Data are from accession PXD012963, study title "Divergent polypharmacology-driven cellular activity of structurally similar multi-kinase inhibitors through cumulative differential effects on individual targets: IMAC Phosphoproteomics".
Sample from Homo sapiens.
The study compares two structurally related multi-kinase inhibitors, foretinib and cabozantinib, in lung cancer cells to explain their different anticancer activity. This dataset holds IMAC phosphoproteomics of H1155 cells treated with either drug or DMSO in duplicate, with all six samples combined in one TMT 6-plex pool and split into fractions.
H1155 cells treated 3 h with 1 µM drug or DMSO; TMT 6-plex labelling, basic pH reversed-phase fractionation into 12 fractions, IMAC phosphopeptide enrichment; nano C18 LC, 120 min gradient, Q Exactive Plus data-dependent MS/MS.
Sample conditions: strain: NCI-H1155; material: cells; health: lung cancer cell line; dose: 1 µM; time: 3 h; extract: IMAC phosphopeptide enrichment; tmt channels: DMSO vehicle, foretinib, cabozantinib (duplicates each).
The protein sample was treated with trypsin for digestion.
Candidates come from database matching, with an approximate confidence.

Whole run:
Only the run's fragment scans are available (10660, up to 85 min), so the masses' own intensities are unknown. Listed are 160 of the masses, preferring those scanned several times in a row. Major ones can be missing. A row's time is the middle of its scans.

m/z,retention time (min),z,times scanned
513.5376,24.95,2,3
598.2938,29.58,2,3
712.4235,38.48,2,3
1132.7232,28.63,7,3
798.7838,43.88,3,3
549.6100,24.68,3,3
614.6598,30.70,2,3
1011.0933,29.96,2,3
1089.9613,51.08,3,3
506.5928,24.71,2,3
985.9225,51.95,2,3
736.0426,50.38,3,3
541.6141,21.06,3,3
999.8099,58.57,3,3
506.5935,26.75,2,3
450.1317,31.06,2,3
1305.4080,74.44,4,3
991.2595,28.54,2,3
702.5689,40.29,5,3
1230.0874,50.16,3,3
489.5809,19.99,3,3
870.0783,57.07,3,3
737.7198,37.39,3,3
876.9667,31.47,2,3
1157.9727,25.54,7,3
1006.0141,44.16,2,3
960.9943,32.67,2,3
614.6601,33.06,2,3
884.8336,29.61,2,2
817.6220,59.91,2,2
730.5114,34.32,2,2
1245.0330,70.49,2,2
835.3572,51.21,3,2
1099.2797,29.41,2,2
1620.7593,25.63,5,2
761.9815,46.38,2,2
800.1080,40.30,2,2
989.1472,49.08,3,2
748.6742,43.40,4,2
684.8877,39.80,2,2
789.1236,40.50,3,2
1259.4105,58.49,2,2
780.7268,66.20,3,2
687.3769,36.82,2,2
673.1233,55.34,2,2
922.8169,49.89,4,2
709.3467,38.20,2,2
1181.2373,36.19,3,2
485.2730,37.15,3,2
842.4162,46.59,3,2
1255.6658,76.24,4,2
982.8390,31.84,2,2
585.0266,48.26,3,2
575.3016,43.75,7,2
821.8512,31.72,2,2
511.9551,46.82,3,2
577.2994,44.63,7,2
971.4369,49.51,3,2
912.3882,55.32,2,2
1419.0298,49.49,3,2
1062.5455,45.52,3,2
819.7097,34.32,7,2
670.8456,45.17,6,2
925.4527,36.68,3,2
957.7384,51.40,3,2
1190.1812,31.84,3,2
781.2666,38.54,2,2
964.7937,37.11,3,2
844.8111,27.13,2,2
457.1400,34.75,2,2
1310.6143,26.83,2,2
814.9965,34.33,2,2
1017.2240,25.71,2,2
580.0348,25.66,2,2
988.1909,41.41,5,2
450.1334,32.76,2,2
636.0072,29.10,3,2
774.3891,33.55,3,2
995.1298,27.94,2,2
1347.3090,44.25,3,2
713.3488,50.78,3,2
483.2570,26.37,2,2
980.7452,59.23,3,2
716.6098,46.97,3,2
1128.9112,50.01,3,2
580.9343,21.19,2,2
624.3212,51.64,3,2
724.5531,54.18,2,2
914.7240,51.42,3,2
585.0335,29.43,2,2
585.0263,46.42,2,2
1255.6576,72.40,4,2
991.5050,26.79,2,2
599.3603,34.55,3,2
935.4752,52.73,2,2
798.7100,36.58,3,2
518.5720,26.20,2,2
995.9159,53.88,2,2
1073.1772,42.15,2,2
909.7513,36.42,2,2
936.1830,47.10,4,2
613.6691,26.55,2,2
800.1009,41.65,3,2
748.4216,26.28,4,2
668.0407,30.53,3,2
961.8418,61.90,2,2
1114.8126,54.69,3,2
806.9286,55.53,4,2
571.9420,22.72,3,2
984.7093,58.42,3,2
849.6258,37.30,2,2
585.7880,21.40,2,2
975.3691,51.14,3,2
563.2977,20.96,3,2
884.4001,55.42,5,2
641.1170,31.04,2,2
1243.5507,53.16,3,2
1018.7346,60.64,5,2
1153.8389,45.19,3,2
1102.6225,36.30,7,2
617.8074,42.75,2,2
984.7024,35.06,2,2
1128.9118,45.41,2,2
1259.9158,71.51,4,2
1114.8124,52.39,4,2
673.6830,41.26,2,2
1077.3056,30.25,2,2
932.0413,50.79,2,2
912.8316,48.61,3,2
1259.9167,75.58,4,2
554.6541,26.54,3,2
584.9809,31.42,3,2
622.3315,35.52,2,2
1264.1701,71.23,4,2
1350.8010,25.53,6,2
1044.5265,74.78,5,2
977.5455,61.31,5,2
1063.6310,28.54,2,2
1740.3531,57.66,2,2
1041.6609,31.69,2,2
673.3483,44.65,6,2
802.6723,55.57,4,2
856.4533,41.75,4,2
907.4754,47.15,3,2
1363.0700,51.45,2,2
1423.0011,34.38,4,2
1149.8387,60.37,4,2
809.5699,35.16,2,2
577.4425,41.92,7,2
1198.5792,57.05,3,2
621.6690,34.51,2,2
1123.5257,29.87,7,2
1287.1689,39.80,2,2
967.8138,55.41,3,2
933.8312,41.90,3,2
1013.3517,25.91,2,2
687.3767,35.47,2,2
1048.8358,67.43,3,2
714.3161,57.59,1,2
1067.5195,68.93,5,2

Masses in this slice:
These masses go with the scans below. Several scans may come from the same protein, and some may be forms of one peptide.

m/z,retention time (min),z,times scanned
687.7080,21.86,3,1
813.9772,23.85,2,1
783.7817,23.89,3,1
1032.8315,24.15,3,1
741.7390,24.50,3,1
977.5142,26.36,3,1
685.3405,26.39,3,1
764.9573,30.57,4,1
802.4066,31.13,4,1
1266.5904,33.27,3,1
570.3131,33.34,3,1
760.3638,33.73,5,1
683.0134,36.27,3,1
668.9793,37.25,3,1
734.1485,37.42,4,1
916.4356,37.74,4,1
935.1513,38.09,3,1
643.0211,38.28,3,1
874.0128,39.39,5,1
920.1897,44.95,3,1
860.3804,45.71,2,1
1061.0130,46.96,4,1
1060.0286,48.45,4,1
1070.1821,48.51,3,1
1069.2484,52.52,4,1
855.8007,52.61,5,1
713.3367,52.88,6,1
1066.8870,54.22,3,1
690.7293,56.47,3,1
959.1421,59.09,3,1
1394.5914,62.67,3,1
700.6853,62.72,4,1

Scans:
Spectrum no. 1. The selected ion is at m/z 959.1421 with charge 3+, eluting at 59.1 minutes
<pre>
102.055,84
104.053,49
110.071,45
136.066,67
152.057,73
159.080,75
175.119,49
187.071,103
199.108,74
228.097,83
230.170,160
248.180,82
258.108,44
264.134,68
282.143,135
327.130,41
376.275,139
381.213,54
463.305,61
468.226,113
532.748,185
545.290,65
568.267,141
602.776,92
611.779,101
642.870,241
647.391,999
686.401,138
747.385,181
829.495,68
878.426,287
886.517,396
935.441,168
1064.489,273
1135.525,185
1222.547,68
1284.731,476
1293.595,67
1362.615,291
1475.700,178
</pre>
Peak annotations:
  376.275 y1
  463.305 y2
  647.391 y4
  545.290 b2
  747.385 b4
  878.426 b5
  935.441 b6
  1064.489 b7
  1135.525 b8
  1222.547 b9
  1293.595 b10
  829.495 y6-H3PO4
  886.517 y7-H3PO4
  1284.731 y11-H3PO4
  642.870 y11-H3PO4++
  1362.615 b11-H2O
  1475.700 b12-H2O
  187.071 GE internal
  199.108 PT internal
  258.108 GEA internal
  102.055 E immonium
  104.053 M immonium
  230.170 intact tag
Assignment: [TMT6plex]-WETTMGEASASIPTTVGS[Phospho]LPSSK[TMT6plex]
Estimated confidence: confident, 99%
Competing matches: none

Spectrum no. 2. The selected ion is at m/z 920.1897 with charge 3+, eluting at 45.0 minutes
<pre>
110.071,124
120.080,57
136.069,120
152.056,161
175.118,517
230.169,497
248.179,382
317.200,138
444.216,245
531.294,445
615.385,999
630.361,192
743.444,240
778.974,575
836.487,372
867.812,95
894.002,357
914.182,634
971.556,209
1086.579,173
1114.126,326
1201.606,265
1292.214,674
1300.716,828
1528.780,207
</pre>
Peak annotations:
  175.118 y1
  444.216 y4
  615.385 y7++
  778.974 y10++
  836.487 y11++
  894.002 y12++
  1114.126 y16++
  317.200 b1
  531.294 b3
  630.361 b4
  743.444 b5
  971.556 b7
  1086.579 b8
  1201.606 b9
  1528.780 b12
  1292.214 b18++
  914.182 prec-NH3+++
  230.169 intact tag
Assignment: [TMT6plex]-SVDVILDDDLVDK[TMT6plex]AK[TMT6plex]PGDR selected as M+1
Estimated confidence: confident, 99%
Competing matches: none

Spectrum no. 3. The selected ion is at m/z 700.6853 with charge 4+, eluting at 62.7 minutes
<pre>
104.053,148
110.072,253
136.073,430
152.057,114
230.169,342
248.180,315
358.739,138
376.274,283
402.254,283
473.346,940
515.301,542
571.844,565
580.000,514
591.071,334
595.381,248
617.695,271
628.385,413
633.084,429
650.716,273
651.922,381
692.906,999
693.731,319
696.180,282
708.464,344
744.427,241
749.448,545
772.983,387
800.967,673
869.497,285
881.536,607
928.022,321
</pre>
Peak annotations:
  376.274 y1
  473.346 y4++
  595.381 y6++
  651.922 y7++
  708.464 y8++
  772.983 y9++
  358.739 b2++
  402.254 b3++
  515.301 b5++
  571.844 b6++
  628.385 b7++
  692.906 b8++
  749.448 b9++
  928.022 b12++
  696.180 prec-H2O++++
  230.169 intact tag
Assignment: [TMT6plex]-K[TMT6plex]ESPELLELIEDLK[TMT6plex]VK[TMT6plex]
Estimated confidence: confident, 99%
Competing matches: none

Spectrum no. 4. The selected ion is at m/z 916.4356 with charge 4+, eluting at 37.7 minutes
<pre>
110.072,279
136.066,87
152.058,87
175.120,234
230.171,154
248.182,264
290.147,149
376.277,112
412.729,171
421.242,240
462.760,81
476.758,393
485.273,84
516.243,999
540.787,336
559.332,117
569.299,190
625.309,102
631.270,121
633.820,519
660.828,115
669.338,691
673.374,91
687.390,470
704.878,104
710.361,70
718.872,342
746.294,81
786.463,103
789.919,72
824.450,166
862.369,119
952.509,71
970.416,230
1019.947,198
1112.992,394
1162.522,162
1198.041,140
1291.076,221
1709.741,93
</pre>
Peak annotations:
  175.120 y1
  290.147 y2
  516.243 y4
  631.270 y5
  746.294 y6
  970.416 y15++
  1019.947 y16++
  1112.992 y17++
  1162.522 y18++
  1198.041 y19++
  1291.076 y21++
  559.332 b3
  687.390 b4
  824.450 b5
  412.729 b5++
  952.509 b6
  476.758 b6++
  540.787 b7++
  569.299 b8++
  633.820 b9++
  669.338 b10++
  718.872 b11++
  625.309 b9-NH3++
  660.828 b10-NH3++
  710.361 b11-NH3++
  110.072 H immonium
  230.171 intact tag
Assignment: [TMT6plex]-DTIQHQQGEAVWVSEGK[TMT6plex]MEGMDDDPEDR selected as M+2
Estimated confidence: confident, 99%
Competing matches: none

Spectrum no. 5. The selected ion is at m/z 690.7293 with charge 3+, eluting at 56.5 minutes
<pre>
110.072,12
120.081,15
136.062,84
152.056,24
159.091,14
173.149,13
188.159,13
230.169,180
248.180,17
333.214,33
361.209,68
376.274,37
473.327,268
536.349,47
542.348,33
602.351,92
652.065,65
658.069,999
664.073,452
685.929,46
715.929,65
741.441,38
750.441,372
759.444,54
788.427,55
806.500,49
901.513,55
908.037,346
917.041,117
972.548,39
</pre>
Peak annotations:
  376.274 y1
  473.327 y2
  361.209 b1
  602.351 b3
  788.427 b4
  901.513 b5
  972.548 b6
  715.929 b8++
  542.348 y3-H3PO4
  536.349 y6-H3PO4++
  685.929 y8-H3PO4++
  806.500 y10-H3PO4++
  750.441 b9-H3PO4++
  333.214 a1
  658.069 prec-H3PO4+++
  159.091 W immonium
  230.169 intact tag
Assignment: [TMT6plex]-MLQWLATK[TMT6plex]S[Phospho]PK[TMT6plex]
Estimated confidence: confident, 99%
Competing matches: none

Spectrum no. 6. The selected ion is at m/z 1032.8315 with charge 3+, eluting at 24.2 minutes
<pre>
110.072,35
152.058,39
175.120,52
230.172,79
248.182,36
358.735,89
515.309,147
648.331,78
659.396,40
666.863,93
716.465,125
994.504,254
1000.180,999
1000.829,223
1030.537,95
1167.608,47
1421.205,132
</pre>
Peak annotations:
  175.120 y1
  716.465 y4
  358.735 y4++
  659.396 b4
  1030.537 b7
  1167.608 b8
  648.331 b9++
  515.309 y7-H3PO4++
  666.863 y10-H3PO4++
  1000.180 prec-H3PO4+++
  110.072 H immonium
  230.172 intact tag
Assignment: [TMT6plex]-STQIENQHQGAQDTSDLMS[Phospho]PSK[TMT6plex]R
Estimated confidence: fairly confident, 85%
Competing matches: none of these (doubtful, 15%)

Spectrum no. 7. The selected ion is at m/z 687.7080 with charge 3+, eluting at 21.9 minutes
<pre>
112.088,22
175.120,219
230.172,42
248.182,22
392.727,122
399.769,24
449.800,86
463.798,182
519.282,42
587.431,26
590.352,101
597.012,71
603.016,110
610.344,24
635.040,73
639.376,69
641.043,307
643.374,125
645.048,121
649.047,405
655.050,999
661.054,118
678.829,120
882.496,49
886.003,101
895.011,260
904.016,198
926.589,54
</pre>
Peak annotations:
  175.120 y1
  392.727 y6++
  587.431 b1
  399.769 b4++
  926.589 b5
  463.798 b5++
  519.282 y9-H3PO4++
  590.352 b8-H3PO4++
  895.011 b13-H3PO4++
  655.050 prec-H3PO4+++
  112.088 R-NH3 immonium
  230.172 intact tag
Assignment: [TMT6plex]-K[TMT6plex]GPGQPSS[Phospho]PQRLDR
Estimated confidence: leaning, 75%
Competing matches: [TMT6plex]-K[TMT6plex]GPGQPS[Phospho]SPQRLDR (doubtful, 15%)
The site of the modification is ambiguous.

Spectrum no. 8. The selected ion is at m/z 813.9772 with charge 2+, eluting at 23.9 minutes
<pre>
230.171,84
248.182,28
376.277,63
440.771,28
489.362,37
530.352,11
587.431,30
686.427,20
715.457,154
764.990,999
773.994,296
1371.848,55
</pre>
Peak annotations:
  376.277 y1
  489.362 y2
  715.457 y4
  587.431 b1
  764.990 prec-H3PO4++
  230.171 intact tag
Assignment: [TMT6plex]-K[TMT6plex]TGS[Phospho]PEIK[TMT6plex]
Estimated confidence: fairly confident, 85%
Competing matches: [TMT6plex]-K[TMT6plex]T[Phospho]GSPEIK[TMT6plex] (doubtful, 10%)
The site of the modification is ambiguous.

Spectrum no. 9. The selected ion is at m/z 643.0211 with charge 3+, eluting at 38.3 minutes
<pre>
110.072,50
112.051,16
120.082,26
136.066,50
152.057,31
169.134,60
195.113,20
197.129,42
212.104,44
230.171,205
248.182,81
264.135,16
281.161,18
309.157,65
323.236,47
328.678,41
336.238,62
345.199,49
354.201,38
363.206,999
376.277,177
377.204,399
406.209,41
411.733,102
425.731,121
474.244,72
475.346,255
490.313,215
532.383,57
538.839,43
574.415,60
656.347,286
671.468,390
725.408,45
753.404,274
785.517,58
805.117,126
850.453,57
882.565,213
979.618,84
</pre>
Peak annotations:
  376.277 y1
  475.346 y2
  574.415 y3
  671.468 y4
  336.238 y4++
  785.517 y5
  882.565 y6
  979.618 y7
  490.313 y7++
  538.839 y8++
  345.199 b1
  474.244 b2
  656.347 b4-H3PO4
  753.404 b5-H3PO4
  850.453 b6-H3PO4
  169.134 PV-CO internal
  195.113 PP internal
  197.129 PV internal
  212.104 PN internal
  309.157 PPN internal
  406.209 PPPN internal
  230.171 intact tag
Assignment: [TMT6plex]-DEIS[Phospho]PPPPNPVVK[TMT6plex]
Estimated confidence: confident, 99%
Competing matches: none

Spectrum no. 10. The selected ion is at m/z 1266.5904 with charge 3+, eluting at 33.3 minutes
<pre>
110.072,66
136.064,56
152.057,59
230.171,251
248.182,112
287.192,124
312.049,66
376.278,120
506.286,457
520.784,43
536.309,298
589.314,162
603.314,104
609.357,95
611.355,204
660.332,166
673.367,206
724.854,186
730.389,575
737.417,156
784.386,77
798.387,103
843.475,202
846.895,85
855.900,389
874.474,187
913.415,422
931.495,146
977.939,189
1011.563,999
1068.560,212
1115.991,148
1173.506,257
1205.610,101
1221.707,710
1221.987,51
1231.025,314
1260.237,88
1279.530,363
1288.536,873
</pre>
Peak annotations:
  376.278 y1
  784.386 y12++
  287.192 b1
  609.357 b4
  737.417 b5
  874.474 b6
  931.495 b7
  1068.560 b8
  1205.610 b9
  603.314 b9++
  660.332 b10++
  724.854 b11++
  798.387 b12++
  855.900 b13++
  913.415 b14++
  977.939 b15++
  1115.991 b17++
  1173.506 b18++
  1231.025 b19++
  1288.536 b20++
  846.895 b13-H2O++
  1279.530 b20-H2O++
  110.072 H immonium
  230.171 intact tag
Assignment: [+229.1629]-GPPQQHGHHNEFDDEFEDDDPLPAIGHC[+58.0055]K[+229.1629]
Estimated confidence: fairly confident, 90%
Competing matches: none

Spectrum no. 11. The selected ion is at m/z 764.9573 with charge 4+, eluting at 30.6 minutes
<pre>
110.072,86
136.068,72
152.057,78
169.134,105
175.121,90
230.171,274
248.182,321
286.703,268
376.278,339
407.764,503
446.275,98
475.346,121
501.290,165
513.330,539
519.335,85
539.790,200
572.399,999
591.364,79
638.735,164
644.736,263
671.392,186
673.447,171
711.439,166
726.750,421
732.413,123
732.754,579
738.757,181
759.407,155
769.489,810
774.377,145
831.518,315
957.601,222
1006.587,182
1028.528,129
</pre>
Peak annotations:
  376.278 y1
  475.346 y2
  572.399 y3
  286.703 y3++
  673.447 y4
  831.518 y6
  711.439 y12++
  769.489 b9-H3PO4++
  1006.587 b13-H2O++
  230.171 intact tag
Assignment: [TMT6plex]-K[TMT6plex]SPSGPVK[TMT6plex]S[Phospho]PPLSPVGTTPVK[TMT6plex]
Estimated confidence: tentative, 60%
Competing matches: [TMT6plex]-K[TMT6plex]S[Phospho]PSGPVK[TMT6plex]SPPLSPVGTTPVK[TMT6plex] (doubtful, 20%); [TMT6plex]-K[TMT6plex]SPS[Phospho]GPVK[TMT6plex]SPPLSPVGTTPVK[TMT6plex] (doubtful, 10%)
The site of the modification is ambiguous.

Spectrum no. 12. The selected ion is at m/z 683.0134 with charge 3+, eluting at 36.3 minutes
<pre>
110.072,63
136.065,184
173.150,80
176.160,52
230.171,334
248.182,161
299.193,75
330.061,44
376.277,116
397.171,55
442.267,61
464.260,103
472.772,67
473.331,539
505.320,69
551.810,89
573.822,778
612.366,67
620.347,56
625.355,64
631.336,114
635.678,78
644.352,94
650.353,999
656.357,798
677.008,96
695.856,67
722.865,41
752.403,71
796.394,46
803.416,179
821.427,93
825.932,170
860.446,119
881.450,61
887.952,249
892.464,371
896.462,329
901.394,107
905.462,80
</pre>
Peak annotations:
  376.277 y1
  505.320 y2
  620.347 y3
  472.772 y6++
  573.822 y8++
  631.336 y9++
  695.856 y10++
  752.403 y11++
  825.932 y12++
  397.171 b1
  901.394 b5
  464.260 y6-NH3++
  803.416 b5-H3PO4
  722.865 b11-H3PO4++
  650.353 prec-H3PO4+++
  677.008 prec-H2O+++
  230.171 intact tag
Assignment: [TMT6plex]-S[Phospho]FLEDTTPARDEK[TMT6plex]
Estimated confidence: confident, 99%
Competing matches: none

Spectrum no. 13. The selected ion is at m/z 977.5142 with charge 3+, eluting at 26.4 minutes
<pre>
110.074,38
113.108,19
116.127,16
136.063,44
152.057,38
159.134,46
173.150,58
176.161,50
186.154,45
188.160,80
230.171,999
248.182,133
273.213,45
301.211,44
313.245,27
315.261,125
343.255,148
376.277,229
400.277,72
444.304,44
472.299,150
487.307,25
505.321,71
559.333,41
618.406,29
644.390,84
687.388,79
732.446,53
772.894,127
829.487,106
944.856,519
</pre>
Peak annotations:
  376.277 y1
  505.321 y2
  618.406 y3
  732.446 y4
  343.255 b1
  472.299 b2
  559.333 b3
  687.388 b4
  772.894 b11++
  487.307 y2-H2O
  644.390 y7-H3PO4++
  829.487 y10-H3PO4++
  315.261 a1
  444.304 a2
  230.171 intact tag
Assignment: [TMT6plex]-IESQTQEEVRDS[Phospho]K[TMT6plex]ENIEK[TMT6plex] selected as M+1
Estimated confidence: confident, 98%
Competing matches: none

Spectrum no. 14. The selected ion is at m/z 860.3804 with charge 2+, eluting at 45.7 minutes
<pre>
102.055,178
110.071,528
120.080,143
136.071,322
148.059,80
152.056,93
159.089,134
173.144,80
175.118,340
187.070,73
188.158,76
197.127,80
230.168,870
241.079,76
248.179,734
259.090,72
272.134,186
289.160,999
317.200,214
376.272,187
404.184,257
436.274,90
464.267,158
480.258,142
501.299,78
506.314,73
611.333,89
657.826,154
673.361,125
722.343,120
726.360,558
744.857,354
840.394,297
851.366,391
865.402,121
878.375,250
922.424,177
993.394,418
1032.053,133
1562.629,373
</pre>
Peak annotations:
  175.118 y1
  289.160 y2
  404.184 y3
  317.200 b1
  464.267 b2
  611.333 b3
  726.360 b4
  840.394 b5
  272.134 y2-NH3
  436.274 a2
  851.366 prec-H2O++
  120.080 F immonium
  230.168 intact tag
Assignment: [+229.1629]-SFFDNISC[+58.0055]DDNR
Estimated confidence: fairly confident, 90%
Competing matches: none

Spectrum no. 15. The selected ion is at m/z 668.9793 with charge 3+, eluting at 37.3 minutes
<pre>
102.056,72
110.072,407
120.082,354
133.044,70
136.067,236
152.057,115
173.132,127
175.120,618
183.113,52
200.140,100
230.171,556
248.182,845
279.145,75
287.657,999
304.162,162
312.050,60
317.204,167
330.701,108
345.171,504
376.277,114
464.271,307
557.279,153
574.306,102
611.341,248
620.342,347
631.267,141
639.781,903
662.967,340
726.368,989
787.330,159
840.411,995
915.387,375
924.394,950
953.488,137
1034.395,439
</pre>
Against scan 14, this peptide measures about 285.17 Da heavier. Shared peaks include that scan's b1, b2, b3, b4, b5 and y1.
Peak annotations:
  175.120 y1
  304.162 y2
  574.306 y4
  287.657 y4++
  345.171 y5++
  317.204 b1
  464.271 b2
  611.341 b3
  726.368 b4
  840.411 b5
  953.488 b6
  557.279 y4-NH3
  279.145 y4-NH3++
  787.330 y6-NH3
  1034.395 y8-H2O
  631.267 y10-H2O++
  662.967 prec-H2O+++
  102.056 E immonium
  120.082 F immonium
  230.171 intact tag
Assignment: [+229.1629]-SFFDNISC[+58.0055]DDNRER
Estimated confidence: fairly confident, 90%
Competing matches: none

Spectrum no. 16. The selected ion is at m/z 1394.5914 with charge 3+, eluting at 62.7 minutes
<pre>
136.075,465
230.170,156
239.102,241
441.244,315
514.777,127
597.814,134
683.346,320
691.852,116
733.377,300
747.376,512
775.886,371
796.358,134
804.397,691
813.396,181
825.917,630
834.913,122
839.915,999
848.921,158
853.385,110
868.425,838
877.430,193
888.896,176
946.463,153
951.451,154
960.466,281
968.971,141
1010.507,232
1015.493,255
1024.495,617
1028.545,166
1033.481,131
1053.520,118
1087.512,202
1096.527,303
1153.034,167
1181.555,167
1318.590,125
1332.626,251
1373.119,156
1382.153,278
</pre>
Peak annotations:
  239.102 y2
  441.244 b6++
  1028.545 b7
  514.777 b7++
  796.358 b12++
  853.385 b14++
  888.896 b15++
  597.814 b9-H3PO4++
  683.346 b11-H3PO4++
  747.376 b12-H3PO4++
  775.886 b13-H3PO4++
  804.397 b14-H3PO4++
  839.915 b15-H3PO4++
  868.425 b16-H3PO4++
  960.466 b18-H3PO4++
  1024.495 b19-H3PO4++
  1096.527 b21-H3PO4++
  136.075 Y immonium
  230.170 intact tag
Assignment: [TMT6plex]-GFGSFRFPS[Phospho]GNQGGAGPSQGSGGGTGGSVYTEDNDDDLYG selected as M+1
Estimated confidence: fairly confident, 90%
Competing matches: none

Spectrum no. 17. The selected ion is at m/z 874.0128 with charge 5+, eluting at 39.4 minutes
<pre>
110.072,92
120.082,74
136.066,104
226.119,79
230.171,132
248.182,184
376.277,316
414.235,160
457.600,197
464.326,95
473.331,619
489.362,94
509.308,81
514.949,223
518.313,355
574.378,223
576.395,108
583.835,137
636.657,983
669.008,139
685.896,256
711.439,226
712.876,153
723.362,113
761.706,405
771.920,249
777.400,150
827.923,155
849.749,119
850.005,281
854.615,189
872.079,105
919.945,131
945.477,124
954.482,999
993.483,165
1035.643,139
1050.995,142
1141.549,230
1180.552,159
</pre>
Peak annotations:
  376.277 y1
  473.331 y2
  574.378 y3
  711.439 y4
  518.313 y7++
  583.835 y8++
  712.876 y10++
  777.400 y11++
  827.923 y12++
  414.235 b5++
  685.896 b8++
  457.600 b8+++
  771.920 b10++
  514.949 b10+++
  954.482 b13++
  636.657 b13+++
  669.008 b14+++
  723.362 b15+++
  761.706 b16+++
  509.308 y7-H2O++
  919.945 y14-H3PO4++
  993.483 y15-H3PO4++
  1050.995 y16-H3PO4++
  945.477 b13-H2O++
  226.119 QP internal
  110.072 H immonium
  120.082 F immonium
  230.171 intact tag
Assignment: [TMT6plex]-TRQPDAK[TMT6plex]DGDSYDPYDFS[Phospho]DTEEEMPQVHTPK[TMT6plex]
Estimated confidence: leaning, 80%
Competing matches: [TMT6plex]-TRQPDAK[TMT6plex]DGDSYDPYDFSDT[Phospho]EEEMPQVHTPK[TMT6plex] (doubtful, 10%)
The site of the modification is ambiguous.

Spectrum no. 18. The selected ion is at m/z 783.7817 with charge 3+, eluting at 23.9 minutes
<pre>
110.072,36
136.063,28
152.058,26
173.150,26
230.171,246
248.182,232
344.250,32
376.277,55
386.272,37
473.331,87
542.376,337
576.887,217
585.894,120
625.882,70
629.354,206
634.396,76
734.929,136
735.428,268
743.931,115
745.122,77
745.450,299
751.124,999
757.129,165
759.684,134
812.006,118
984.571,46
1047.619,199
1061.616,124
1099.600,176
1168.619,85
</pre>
Peak annotations:
  376.277 y1
  473.331 y2
  542.376 y5++
  625.882 y6++
  386.272 b1
  629.354 b4
  984.571 b7
  1099.600 b8
  576.887 y6-H3PO4++
  634.396 y7-H3PO4++
  812.006 y10-H3PO4++
  1168.619 b9-H3PO4
  751.124 prec-H3PO4+++
  230.171 intact tag
Assignment: [TMT6plex]-RAGDLLEDS[Phospho]PK[TMT6plex]RPK[TMT6plex]
Estimated confidence: confident, 99%
Competing matches: none

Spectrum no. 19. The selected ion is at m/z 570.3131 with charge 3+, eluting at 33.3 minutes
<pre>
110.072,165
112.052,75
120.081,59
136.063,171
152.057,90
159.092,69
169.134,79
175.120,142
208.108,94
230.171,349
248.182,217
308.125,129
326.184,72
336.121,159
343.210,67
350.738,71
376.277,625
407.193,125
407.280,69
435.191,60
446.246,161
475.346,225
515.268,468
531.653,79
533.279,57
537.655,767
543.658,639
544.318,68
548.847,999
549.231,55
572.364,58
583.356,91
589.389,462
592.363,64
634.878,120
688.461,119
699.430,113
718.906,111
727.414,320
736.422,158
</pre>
Peak annotations:
  175.120 y1
  343.210 y3
  350.738 y4++
  407.280 y5++
  548.847 y7++
  446.246 b2
  326.184 y3-NH3
  583.356 y8-H3PO4++
  515.268 b3-H3PO4
  634.878 b7-H3PO4++
  537.655 prec-H3PO4+++
  159.092 W immonium
  230.171 intact tag
Assignment: [TMT6plex]-TDS[Phospho]PWIK[TMT6plex]PAR
Estimated confidence: confident, 99%
Competing matches: none

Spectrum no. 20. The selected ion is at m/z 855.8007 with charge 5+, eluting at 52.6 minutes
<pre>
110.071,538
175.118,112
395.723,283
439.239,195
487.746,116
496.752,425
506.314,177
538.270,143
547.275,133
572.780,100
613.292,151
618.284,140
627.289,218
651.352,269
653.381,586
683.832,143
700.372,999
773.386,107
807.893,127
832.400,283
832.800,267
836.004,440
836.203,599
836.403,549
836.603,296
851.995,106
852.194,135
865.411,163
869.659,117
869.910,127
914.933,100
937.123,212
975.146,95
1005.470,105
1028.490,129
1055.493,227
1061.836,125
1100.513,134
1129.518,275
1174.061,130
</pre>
Peak annotations:
  175.118 y1
  700.372 y5
  651.352 y8++
  773.386 y10++
  506.314 b2
  653.381 b3
  395.723 b4++
  439.239 b5++
  496.752 b6++
  547.275 b7++
  807.893 y11-H3PO4++
  865.411 y12-H3PO4++
  487.746 b6-H2O++
  538.270 b7-H2O++
  836.004 prec-H3PO4^5
  851.995 prec-H2O^5
  852.194 prec-NH3^5
  110.071 H immonium
  836.203 prec-H3PO4^5 iso1
  836.403 prec-H3PO4^5 iso2
  836.603 prec-H3PO4^5 iso3
Assignment: [+229.1629]-LYFHSDTC[+58.0055]LPLRPQEMEVDS[+79.9663]EDEK[+229.1629]DPEWLR selected as M+1
Estimated confidence: leaning, 80%
Competing matches: [+229.1629]-LYFHSDTC[+58.0055]LPLRPQ[+0.9840]EMEVDS[+79.9663]EDEK[+229.1629]DPEWLR (doubtful, 10%)
Deamidation and a 13C precursor both add about 1 Da.

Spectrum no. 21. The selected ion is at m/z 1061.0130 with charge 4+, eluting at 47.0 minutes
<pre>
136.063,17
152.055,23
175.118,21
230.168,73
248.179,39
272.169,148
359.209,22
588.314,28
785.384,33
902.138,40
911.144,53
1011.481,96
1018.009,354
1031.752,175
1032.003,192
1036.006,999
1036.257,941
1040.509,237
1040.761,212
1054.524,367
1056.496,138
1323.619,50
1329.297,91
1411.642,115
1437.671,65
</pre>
Peak annotations:
  175.118 y1
  272.169 y2
  785.384 y6
  1011.481 y8
  1411.642 y12
  1054.524 y16++
  359.209 b1
  588.314 b4
  1437.671 b11
  1056.496 prec-H2O++++
  230.168 intact tag
Assignment: [TMT6plex]-EGTAFNISSWDK[TMT6plex]N[Deamidated]GS[Phospho]PNK[TMT6plex]QPSSEPEWTPEPR
Estimated confidence: tentative, 60%
Competing matches: [TMT6plex]-EGTAFNISSWDK[TMT6plex]NGS[Phospho]PNK[TMT6plex]QPSSEPEWTPEPR selected as M+1 (doubtful, 25%); none of these (doubtful, 15%)
Deamidation and a 13C precursor both add about 1 Da.

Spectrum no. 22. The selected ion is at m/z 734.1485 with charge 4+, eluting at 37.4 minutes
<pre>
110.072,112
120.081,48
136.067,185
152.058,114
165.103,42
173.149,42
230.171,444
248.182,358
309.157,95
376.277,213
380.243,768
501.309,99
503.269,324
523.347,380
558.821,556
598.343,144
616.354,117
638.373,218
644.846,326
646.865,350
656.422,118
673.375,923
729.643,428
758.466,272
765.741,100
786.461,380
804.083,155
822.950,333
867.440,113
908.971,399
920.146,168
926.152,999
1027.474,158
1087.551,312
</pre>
Peak annotations:
  376.277 y1
  523.347 y2
  638.373 y3
  867.440 y5
  380.243 b3++
  501.309 b5++
  558.821 b6++
  644.846 b8++
  598.343 b10+++
  729.643 prec-H2O++++
  120.081 F immonium
  230.171 intact tag
Assignment: [+229.1629]-GK[+229.1629]DIEDGDK[+229.1629]FIC[+58.0055]NDDFK[+229.1629]
Estimated confidence: fairly confident, 90%
Competing matches: none

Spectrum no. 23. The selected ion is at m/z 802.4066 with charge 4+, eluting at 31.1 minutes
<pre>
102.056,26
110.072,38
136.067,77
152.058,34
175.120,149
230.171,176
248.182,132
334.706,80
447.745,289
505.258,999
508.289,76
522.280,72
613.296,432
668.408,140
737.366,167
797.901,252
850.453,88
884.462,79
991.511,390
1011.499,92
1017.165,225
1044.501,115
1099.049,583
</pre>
Peak annotations:
  175.120 y1
  508.289 y4
  447.745 y7++
  505.258 y8++
  613.296 y10++
  522.280 b2
  737.366 b4
  850.453 b5
  884.462 b11++
  991.511 b13++
  1011.499 b22+++
  797.901 prec-H2O++++
  102.056 E immonium
  230.171 intact tag
Assignment: [TMT6plex]-YESQLSTNEEK[TMT6plex]VDTDDRTEGYLR
Estimated confidence: fairly confident, 90%
Competing matches: none

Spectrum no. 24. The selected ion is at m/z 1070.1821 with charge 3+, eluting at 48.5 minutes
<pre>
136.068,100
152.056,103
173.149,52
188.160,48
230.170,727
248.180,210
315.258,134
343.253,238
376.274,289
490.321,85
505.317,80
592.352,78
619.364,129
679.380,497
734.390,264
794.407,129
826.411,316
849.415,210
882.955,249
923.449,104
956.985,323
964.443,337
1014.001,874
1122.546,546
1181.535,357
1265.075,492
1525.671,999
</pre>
Peak annotations:
  376.274 y1
  505.317 y2
  592.352 y3
  679.380 y4
  794.407 y5
  923.449 y6
  1181.535 y8
  1122.546 y15++
  343.253 b1
  490.321 b2
  619.364 b3
  734.390 b4
  849.415 b5
  964.443 b6
  826.411 b10++
  882.955 b11++
  1014.001 b13++
  1265.075 b17++
  315.258 a1
  230.170 intact tag
Assignment: [TMT6plex]-LFEDDDSNEK[TMT6plex]LFDEEEDSSEK[TMT6plex] selected as M+1
Estimated confidence: confident, 99%
Competing matches: none

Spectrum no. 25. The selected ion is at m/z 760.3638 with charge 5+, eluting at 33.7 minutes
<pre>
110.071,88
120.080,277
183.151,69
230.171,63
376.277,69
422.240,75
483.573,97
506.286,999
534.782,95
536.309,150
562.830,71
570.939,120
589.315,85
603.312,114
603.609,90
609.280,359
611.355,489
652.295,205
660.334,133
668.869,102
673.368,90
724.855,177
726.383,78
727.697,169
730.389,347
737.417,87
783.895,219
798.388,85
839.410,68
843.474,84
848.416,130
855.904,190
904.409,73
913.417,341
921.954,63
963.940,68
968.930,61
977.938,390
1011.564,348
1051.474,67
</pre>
Same neutral mass as scan 10, in a different charge state and at about the same time. Shared peaks include scan 10's b9++, b10++, b11++, b12++, b13++, b14++, b15++ and y1.
Peak annotations:
  376.277 y1
  737.417 b5
  534.782 b8++
  603.312 b9++
  660.334 b10++
  724.855 b11++
  483.573 b11+++
  798.388 b12++
  855.904 b13++
  570.939 b13+++
  913.417 b14++
  609.280 b14+++
  977.938 b15++
  652.295 b15+++
  1051.474 b16++
  904.409 b14-H2O++
  968.930 b15-H2O++
  110.071 H immonium
  120.080 F immonium
  230.171 intact tag
Assignment: [+229.1629]-GPPQQHGHHNEFDDEFEDDDPLPAIGHC[+58.0055]K[+229.1629]
Estimated confidence: fairly confident, 90%
Competing matches: none

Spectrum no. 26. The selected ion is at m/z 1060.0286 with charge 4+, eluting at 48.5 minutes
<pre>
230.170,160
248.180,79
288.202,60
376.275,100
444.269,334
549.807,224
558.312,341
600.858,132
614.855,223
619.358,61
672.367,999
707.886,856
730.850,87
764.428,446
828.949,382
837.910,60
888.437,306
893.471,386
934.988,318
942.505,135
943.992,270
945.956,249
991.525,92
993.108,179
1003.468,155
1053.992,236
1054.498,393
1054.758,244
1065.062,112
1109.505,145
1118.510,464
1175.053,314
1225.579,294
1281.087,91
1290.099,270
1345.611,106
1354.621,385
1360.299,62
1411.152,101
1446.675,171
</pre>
Peak annotations:
  376.275 y1
  619.358 y3
  942.505 y6
  549.807 y7++
  444.269 b4++
  558.312 b6++
  614.855 b7++
  672.367 b8++
  707.886 b9++
  230.170 intact tag
Assignment: [+229.1629]-NK[+229.1629]ADNNIDANEETLETDDTTIC[+58.0055]SDRPPENEK[+229.1629]
Estimated confidence: fairly confident, 90%
Competing matches: none

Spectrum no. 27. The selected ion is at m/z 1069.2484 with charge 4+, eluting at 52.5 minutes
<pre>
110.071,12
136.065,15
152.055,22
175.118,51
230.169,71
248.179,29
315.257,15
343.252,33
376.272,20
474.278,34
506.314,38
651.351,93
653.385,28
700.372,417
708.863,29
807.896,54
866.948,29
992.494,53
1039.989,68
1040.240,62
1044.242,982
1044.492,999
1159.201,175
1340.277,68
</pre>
Peak annotations:
  175.118 y1
  474.278 y3
  700.372 y5
  651.351 y8++
  708.863 y9++
  343.252 b1
  506.314 b2
  653.385 b3
  992.494 b6
  807.896 y11-H3PO4++
  315.257 a1
  110.071 H immonium
  230.169 intact tag
Assignment: [+229.1629]-LYFHSDTC[+58.0055]LPLRPQEMEVDS[+79.9663]EDEK[+229.1629]DPEWLR
Estimated confidence: fairly confident, 85%
Competing matches: none of these (doubtful, 15%)

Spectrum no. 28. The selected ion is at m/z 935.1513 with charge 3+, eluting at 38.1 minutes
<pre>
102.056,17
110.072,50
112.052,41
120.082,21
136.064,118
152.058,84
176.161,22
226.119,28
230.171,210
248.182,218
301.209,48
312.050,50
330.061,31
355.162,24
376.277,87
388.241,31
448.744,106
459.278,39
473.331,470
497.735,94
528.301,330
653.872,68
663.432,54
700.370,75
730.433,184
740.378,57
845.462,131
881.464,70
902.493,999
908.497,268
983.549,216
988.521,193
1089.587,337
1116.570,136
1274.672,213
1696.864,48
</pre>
Peak annotations:
  376.277 y1
  473.331 y2
  730.433 y4
  845.462 y5
  700.370 y10++
  983.549 y15++
  1089.587 y17++
  301.209 b1
  388.241 b2
  459.278 b3
  497.735 b7++
  528.301 b4-H3PO4
  740.378 b6-H3PO4
  448.744 b7-H3PO4++
  653.872 b11-H3PO4++
  988.521 b17-H3PO4++
  902.493 prec-H3PO4+++
  226.119 PQ internal
  355.162 PQE internal
  102.056 E immonium
  230.171 intact tag
Assignment: [TMT6plex]-ASAS[Phospho]PDRIPSLPQETVDQEPK[TMT6plex]
Estimated confidence: confident, 99%
Competing matches: none

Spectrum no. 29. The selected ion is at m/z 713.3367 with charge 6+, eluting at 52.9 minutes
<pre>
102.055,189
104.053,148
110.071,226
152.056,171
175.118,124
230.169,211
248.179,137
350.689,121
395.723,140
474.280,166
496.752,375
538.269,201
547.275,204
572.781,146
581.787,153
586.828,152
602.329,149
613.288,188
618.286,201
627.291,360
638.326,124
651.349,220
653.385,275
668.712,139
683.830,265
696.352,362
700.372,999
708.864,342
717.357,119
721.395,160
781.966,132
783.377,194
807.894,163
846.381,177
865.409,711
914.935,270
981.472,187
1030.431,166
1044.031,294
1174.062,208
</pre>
Peak annotations:
  175.118 y1
  474.280 y3
  700.372 y5
  350.689 y5++
  586.828 y7++
  651.349 y8++
  708.864 y9++
  653.385 b3
  395.723 b4++
  496.752 b6++
  547.275 b7++
  783.377 b17+++
  807.894 y11-H3PO4++
  865.409 y12-H3PO4++
  914.935 y13-H3PO4++
  538.269 b7-H2O++
  602.329 DEK[+229.1629] internal
  717.357 DEK[+229.1629]D internal
  721.395 PLRPQE internal
  102.055 E immonium
  104.053 M immonium
  110.071 H immonium
  230.169 intact tag
Assignment: [+229.1629]-LYFHSDTC[+58.0055]LPLRPQEMEVDS[+79.9663]EDEK[+229.1629]DPEWLR selected as M+1
Estimated confidence: leaning, 80%
Competing matches: [+229.1629]-LYFHSDTC[+58.0055]LPLRPQ[+0.9840]EMEVDS[+79.9663]EDEK[+229.1629]DPEWLR (doubtful, 5%); none of these (doubtful, 15%)
Deamidation and a 13C precursor both add about 1 Da.

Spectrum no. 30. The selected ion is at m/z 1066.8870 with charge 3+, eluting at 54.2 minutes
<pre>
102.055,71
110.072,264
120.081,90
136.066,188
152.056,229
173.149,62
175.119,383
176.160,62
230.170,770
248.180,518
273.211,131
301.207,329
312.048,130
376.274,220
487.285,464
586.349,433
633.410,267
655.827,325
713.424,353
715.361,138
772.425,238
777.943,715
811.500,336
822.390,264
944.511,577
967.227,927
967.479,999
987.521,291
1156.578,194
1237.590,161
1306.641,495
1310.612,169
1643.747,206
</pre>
Peak annotations:
  175.119 y1
  811.500 y7
  633.410 y9++
  301.207 b1
  487.285 b2
  586.349 b3
  772.425 b4
  987.521 b6
  655.827 b9++
  822.390 b12++
  273.211 a1
  102.055 E immonium
  110.072 H immonium
  120.081 F immonium
  230.170 intact tag
Assignment: [+229.1629]-AWVWNTHADFADEC[+58.0055]PK[+229.1629]PELLAIR
Estimated confidence: fairly confident, 90%
Competing matches: none

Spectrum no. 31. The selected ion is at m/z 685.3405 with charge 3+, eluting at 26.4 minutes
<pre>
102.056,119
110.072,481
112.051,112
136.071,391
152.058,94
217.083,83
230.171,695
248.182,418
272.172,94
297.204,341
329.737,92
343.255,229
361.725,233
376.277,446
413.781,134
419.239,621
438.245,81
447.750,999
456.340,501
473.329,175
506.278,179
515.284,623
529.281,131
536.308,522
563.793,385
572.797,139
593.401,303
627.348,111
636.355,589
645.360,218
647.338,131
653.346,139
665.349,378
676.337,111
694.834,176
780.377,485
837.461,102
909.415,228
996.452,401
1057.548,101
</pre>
Peak annotations:
  376.277 y1
  343.255 b1
  456.340 b2
  593.401 b3
  297.204 b3++
  361.725 b4++
  419.239 b5++
  447.750 b6++
  1057.548 b7
  529.281 b7++
  572.797 b8++
  694.834 b10++
  563.793 b8-H2O++
  217.083 SE internal
  102.056 E immonium
  110.072 H immonium
  230.171 intact tag
Assignment: [+229.1629]-IIHEDGYSEDEC[+58.0055]K[+229.1629]
Estimated confidence: fairly confident, 90%
Competing matches: none

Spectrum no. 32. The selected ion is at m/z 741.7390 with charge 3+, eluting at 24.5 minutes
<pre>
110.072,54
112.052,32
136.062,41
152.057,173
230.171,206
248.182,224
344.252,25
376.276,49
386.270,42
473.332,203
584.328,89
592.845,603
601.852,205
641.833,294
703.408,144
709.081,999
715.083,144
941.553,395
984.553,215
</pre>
Peak annotations:
  376.276 y1
  473.332 y2
  941.553 y6
  386.270 b1
  584.328 b5++
  641.833 b6++
  592.845 b6-H3PO4++
  709.081 prec-H3PO4+++
  230.171 intact tag
Assignment: [TMT6plex]-RS[Phospho]EQK[TMT6plex]DPLEEPK[TMT6plex]
Estimated confidence: fairly confident, 90%
Competing matches: none

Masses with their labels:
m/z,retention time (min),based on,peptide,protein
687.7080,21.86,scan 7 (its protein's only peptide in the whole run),[TMT6plex]-K[TMT6plex]GPGQPSS[Phospho]PQRLDR (site uncertain),CD2BP2 (rests on one peptide)
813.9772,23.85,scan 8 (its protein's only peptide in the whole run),[TMT6plex]-K[TMT6plex]TGS[Phospho]PEIK[TMT6plex] (site uncertain),NSD3 (rests on one peptide)
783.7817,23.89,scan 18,[TMT6plex]-RAGDLLEDS[Phospho]PK[TMT6plex]RPK[TMT6plex],HDGF
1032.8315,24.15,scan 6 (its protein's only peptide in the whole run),[TMT6plex]-STQIENQHQGAQDTSDLMS[Phospho]PSK[TMT6plex]R,INTS10 (rests on one peptide)
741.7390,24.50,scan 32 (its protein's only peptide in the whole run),[TMT6plex]-RS[Phospho]EQK[TMT6plex]DPLEEPK[TMT6plex],USP42 (rests on one peptide)
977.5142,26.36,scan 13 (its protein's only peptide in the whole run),[TMT6plex]-IESQTQEEVRDS[Phospho]K[TMT6plex]ENIEK[TMT6plex] selected as M+1,SCG2 (rests on one peptide)
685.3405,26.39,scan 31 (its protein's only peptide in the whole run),[+229.1629]-IIHEDGYSEDEC[+58.0055]K[+229.1629],GNAI3 (rests on one peptide)
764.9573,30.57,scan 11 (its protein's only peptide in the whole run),[TMT6plex]-K[TMT6plex]SPSGPVK[TMT6plex]S[Phospho]PPLSPVGTTPVK[TMT6plex] (site uncertain),C2orf49 (rests on one peptide)
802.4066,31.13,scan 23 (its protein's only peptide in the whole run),[TMT6plex]-YESQLSTNEEK[TMT6plex]VDTDDRTEGYLR,SLC39A6 (rests on one peptide)
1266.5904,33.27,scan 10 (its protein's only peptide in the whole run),[+229.1629]-GPPQQHGHHNEFDDEFEDDDPLPAIGHC[+58.0055]K[+229.1629],FNBP1L (rests on one peptide)
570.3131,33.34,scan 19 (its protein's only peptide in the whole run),[TMT6plex]-TDS[Phospho]PWIK[TMT6plex]PAR,EHMT1 (rests on one peptide)
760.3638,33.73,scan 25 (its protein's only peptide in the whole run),[+229.1629]-GPPQQHGHHNEFDDEFEDDDPLPAIGHC[+58.0055]K[+229.1629],FNBP1L (rests on one peptide)
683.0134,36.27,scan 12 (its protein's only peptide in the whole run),[TMT6plex]-S[Phospho]FLEDTTPARDEK[TMT6plex],RABL6 (rests on one peptide)
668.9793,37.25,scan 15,[+229.1629]-SFFDNISC[+58.0055]DDNRER,LSM14A
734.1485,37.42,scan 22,[+229.1629]-GK[+229.1629]DIEDGDK[+229.1629]FIC[+58.0055]NDDFK[+229.1629],CUL4B
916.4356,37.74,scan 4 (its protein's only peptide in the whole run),[TMT6plex]-DTIQHQQGEAVWVSEGK[TMT6plex]MEGMDDDPEDR selected as M+2,TJP2 (rests on one peptide)
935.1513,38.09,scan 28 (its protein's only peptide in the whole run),[TMT6plex]-ASAS[Phospho]PDRIPSLPQETVDQEPK[TMT6plex],ASXL1 (rests on one peptide)
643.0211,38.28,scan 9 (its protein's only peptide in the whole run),[TMT6plex]-DEIS[Phospho]PPPPNPVVK[TMT6plex],PRKAR1A (rests on one peptide)
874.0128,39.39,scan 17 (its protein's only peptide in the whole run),[TMT6plex]-TRQPDAK[TMT6plex]DGDSYDPYDFS[Phospho]DTEEEMPQVHTPK[TMT6plex] (site uncertain),MCM3 (rests on one peptide)
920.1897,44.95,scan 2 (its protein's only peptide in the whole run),[TMT6plex]-SVDVILDDDLVDK[TMT6plex]AK[TMT6plex]PGDR selected as M+1,MCM3 (rests on one peptide)
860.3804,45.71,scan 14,[+229.1629]-SFFDNISC[+58.0055]DDNR,LSM14A
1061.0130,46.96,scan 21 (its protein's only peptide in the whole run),[TMT6plex]-EGTAFNISSWDK[TMT6plex]N[Deamidated]GS[Phospho]PNK[TMT6plex]QPSSEPEWTPEPR (uncertain),PRRC2B (rests on one peptide)
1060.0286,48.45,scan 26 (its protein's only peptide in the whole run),[+229.1629]-NK[+229.1629]ADNNIDANEETLETDDTTIC[+58.0055]SDRPPENEK[+229.1629],ATF7IP (rests on one peptide)
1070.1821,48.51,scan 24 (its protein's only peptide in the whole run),[TMT6plex]-LFEDDDSNEK[TMT6plex]LFDEEEDSSEK[TMT6plex] selected as M+1,HTATSF1 (rests on one peptide)
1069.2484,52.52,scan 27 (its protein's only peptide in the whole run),[+229.1629]-LYFHSDTC[+58.0055]LPLRPQEMEVDS[+79.9663]EDEK[+229.1629]DPEWLR,SUZ12 (rests on one peptide)
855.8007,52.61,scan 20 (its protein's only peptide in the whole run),[+229.1629]-LYFHSDTC[+58.0055]LPLRPQEMEVDS[+79.9663]EDEK[+229.1629]DPEWLR selected as M+1 (uncertain),SUZ12 (rests on one peptide)
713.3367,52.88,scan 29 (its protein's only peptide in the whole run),[+229.1629]-LYFHSDTC[+58.0055]LPLRPQEMEVDS[+79.9663]EDEK[+229.1629]DPEWLR selected as M+1 (uncertain),SUZ12 (rests on one peptide)
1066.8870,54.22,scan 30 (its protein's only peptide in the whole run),[+229.1629]-AWVWNTHADFADEC[+58.0055]PK[+229.1629]PELLAIR,RANBP1 (rests on one peptide)
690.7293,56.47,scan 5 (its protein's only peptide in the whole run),[TMT6plex]-MLQWLATK[TMT6plex]S[Phospho]PK[TMT6plex],HMCES (rests on one peptide)
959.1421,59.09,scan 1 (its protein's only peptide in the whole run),[TMT6plex]-WETTMGEASASIPTTVGS[Phospho]LPSSK[TMT6plex],TSC1 (rests on one peptide)
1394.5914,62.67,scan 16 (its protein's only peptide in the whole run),[TMT6plex]-GFGSFRFPS[Phospho]GNQGGAGPSQGSGGGTGGSVYTEDNDDDLYG selected as M+1,VCP (rests on one peptide)
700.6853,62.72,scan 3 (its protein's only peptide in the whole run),[TMT6plex]-K[TMT6plex]ESPELLELIEDLK[TMT6plex]VK[TMT6plex],UTP3 (rests on one peptide)

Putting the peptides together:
- Scans 2 and 17: 2 peptides of DNA replication licensing factor MCM3 (MCM3, P25205). These scans cover residues 216-234 and 694-724 of its 808 residues.
- Scans 14 and 15: 2 peptides of Protein LSM14 homolog A (LSM14A, Q8ND56). These scans cover residues 368-381 of its 463 residues.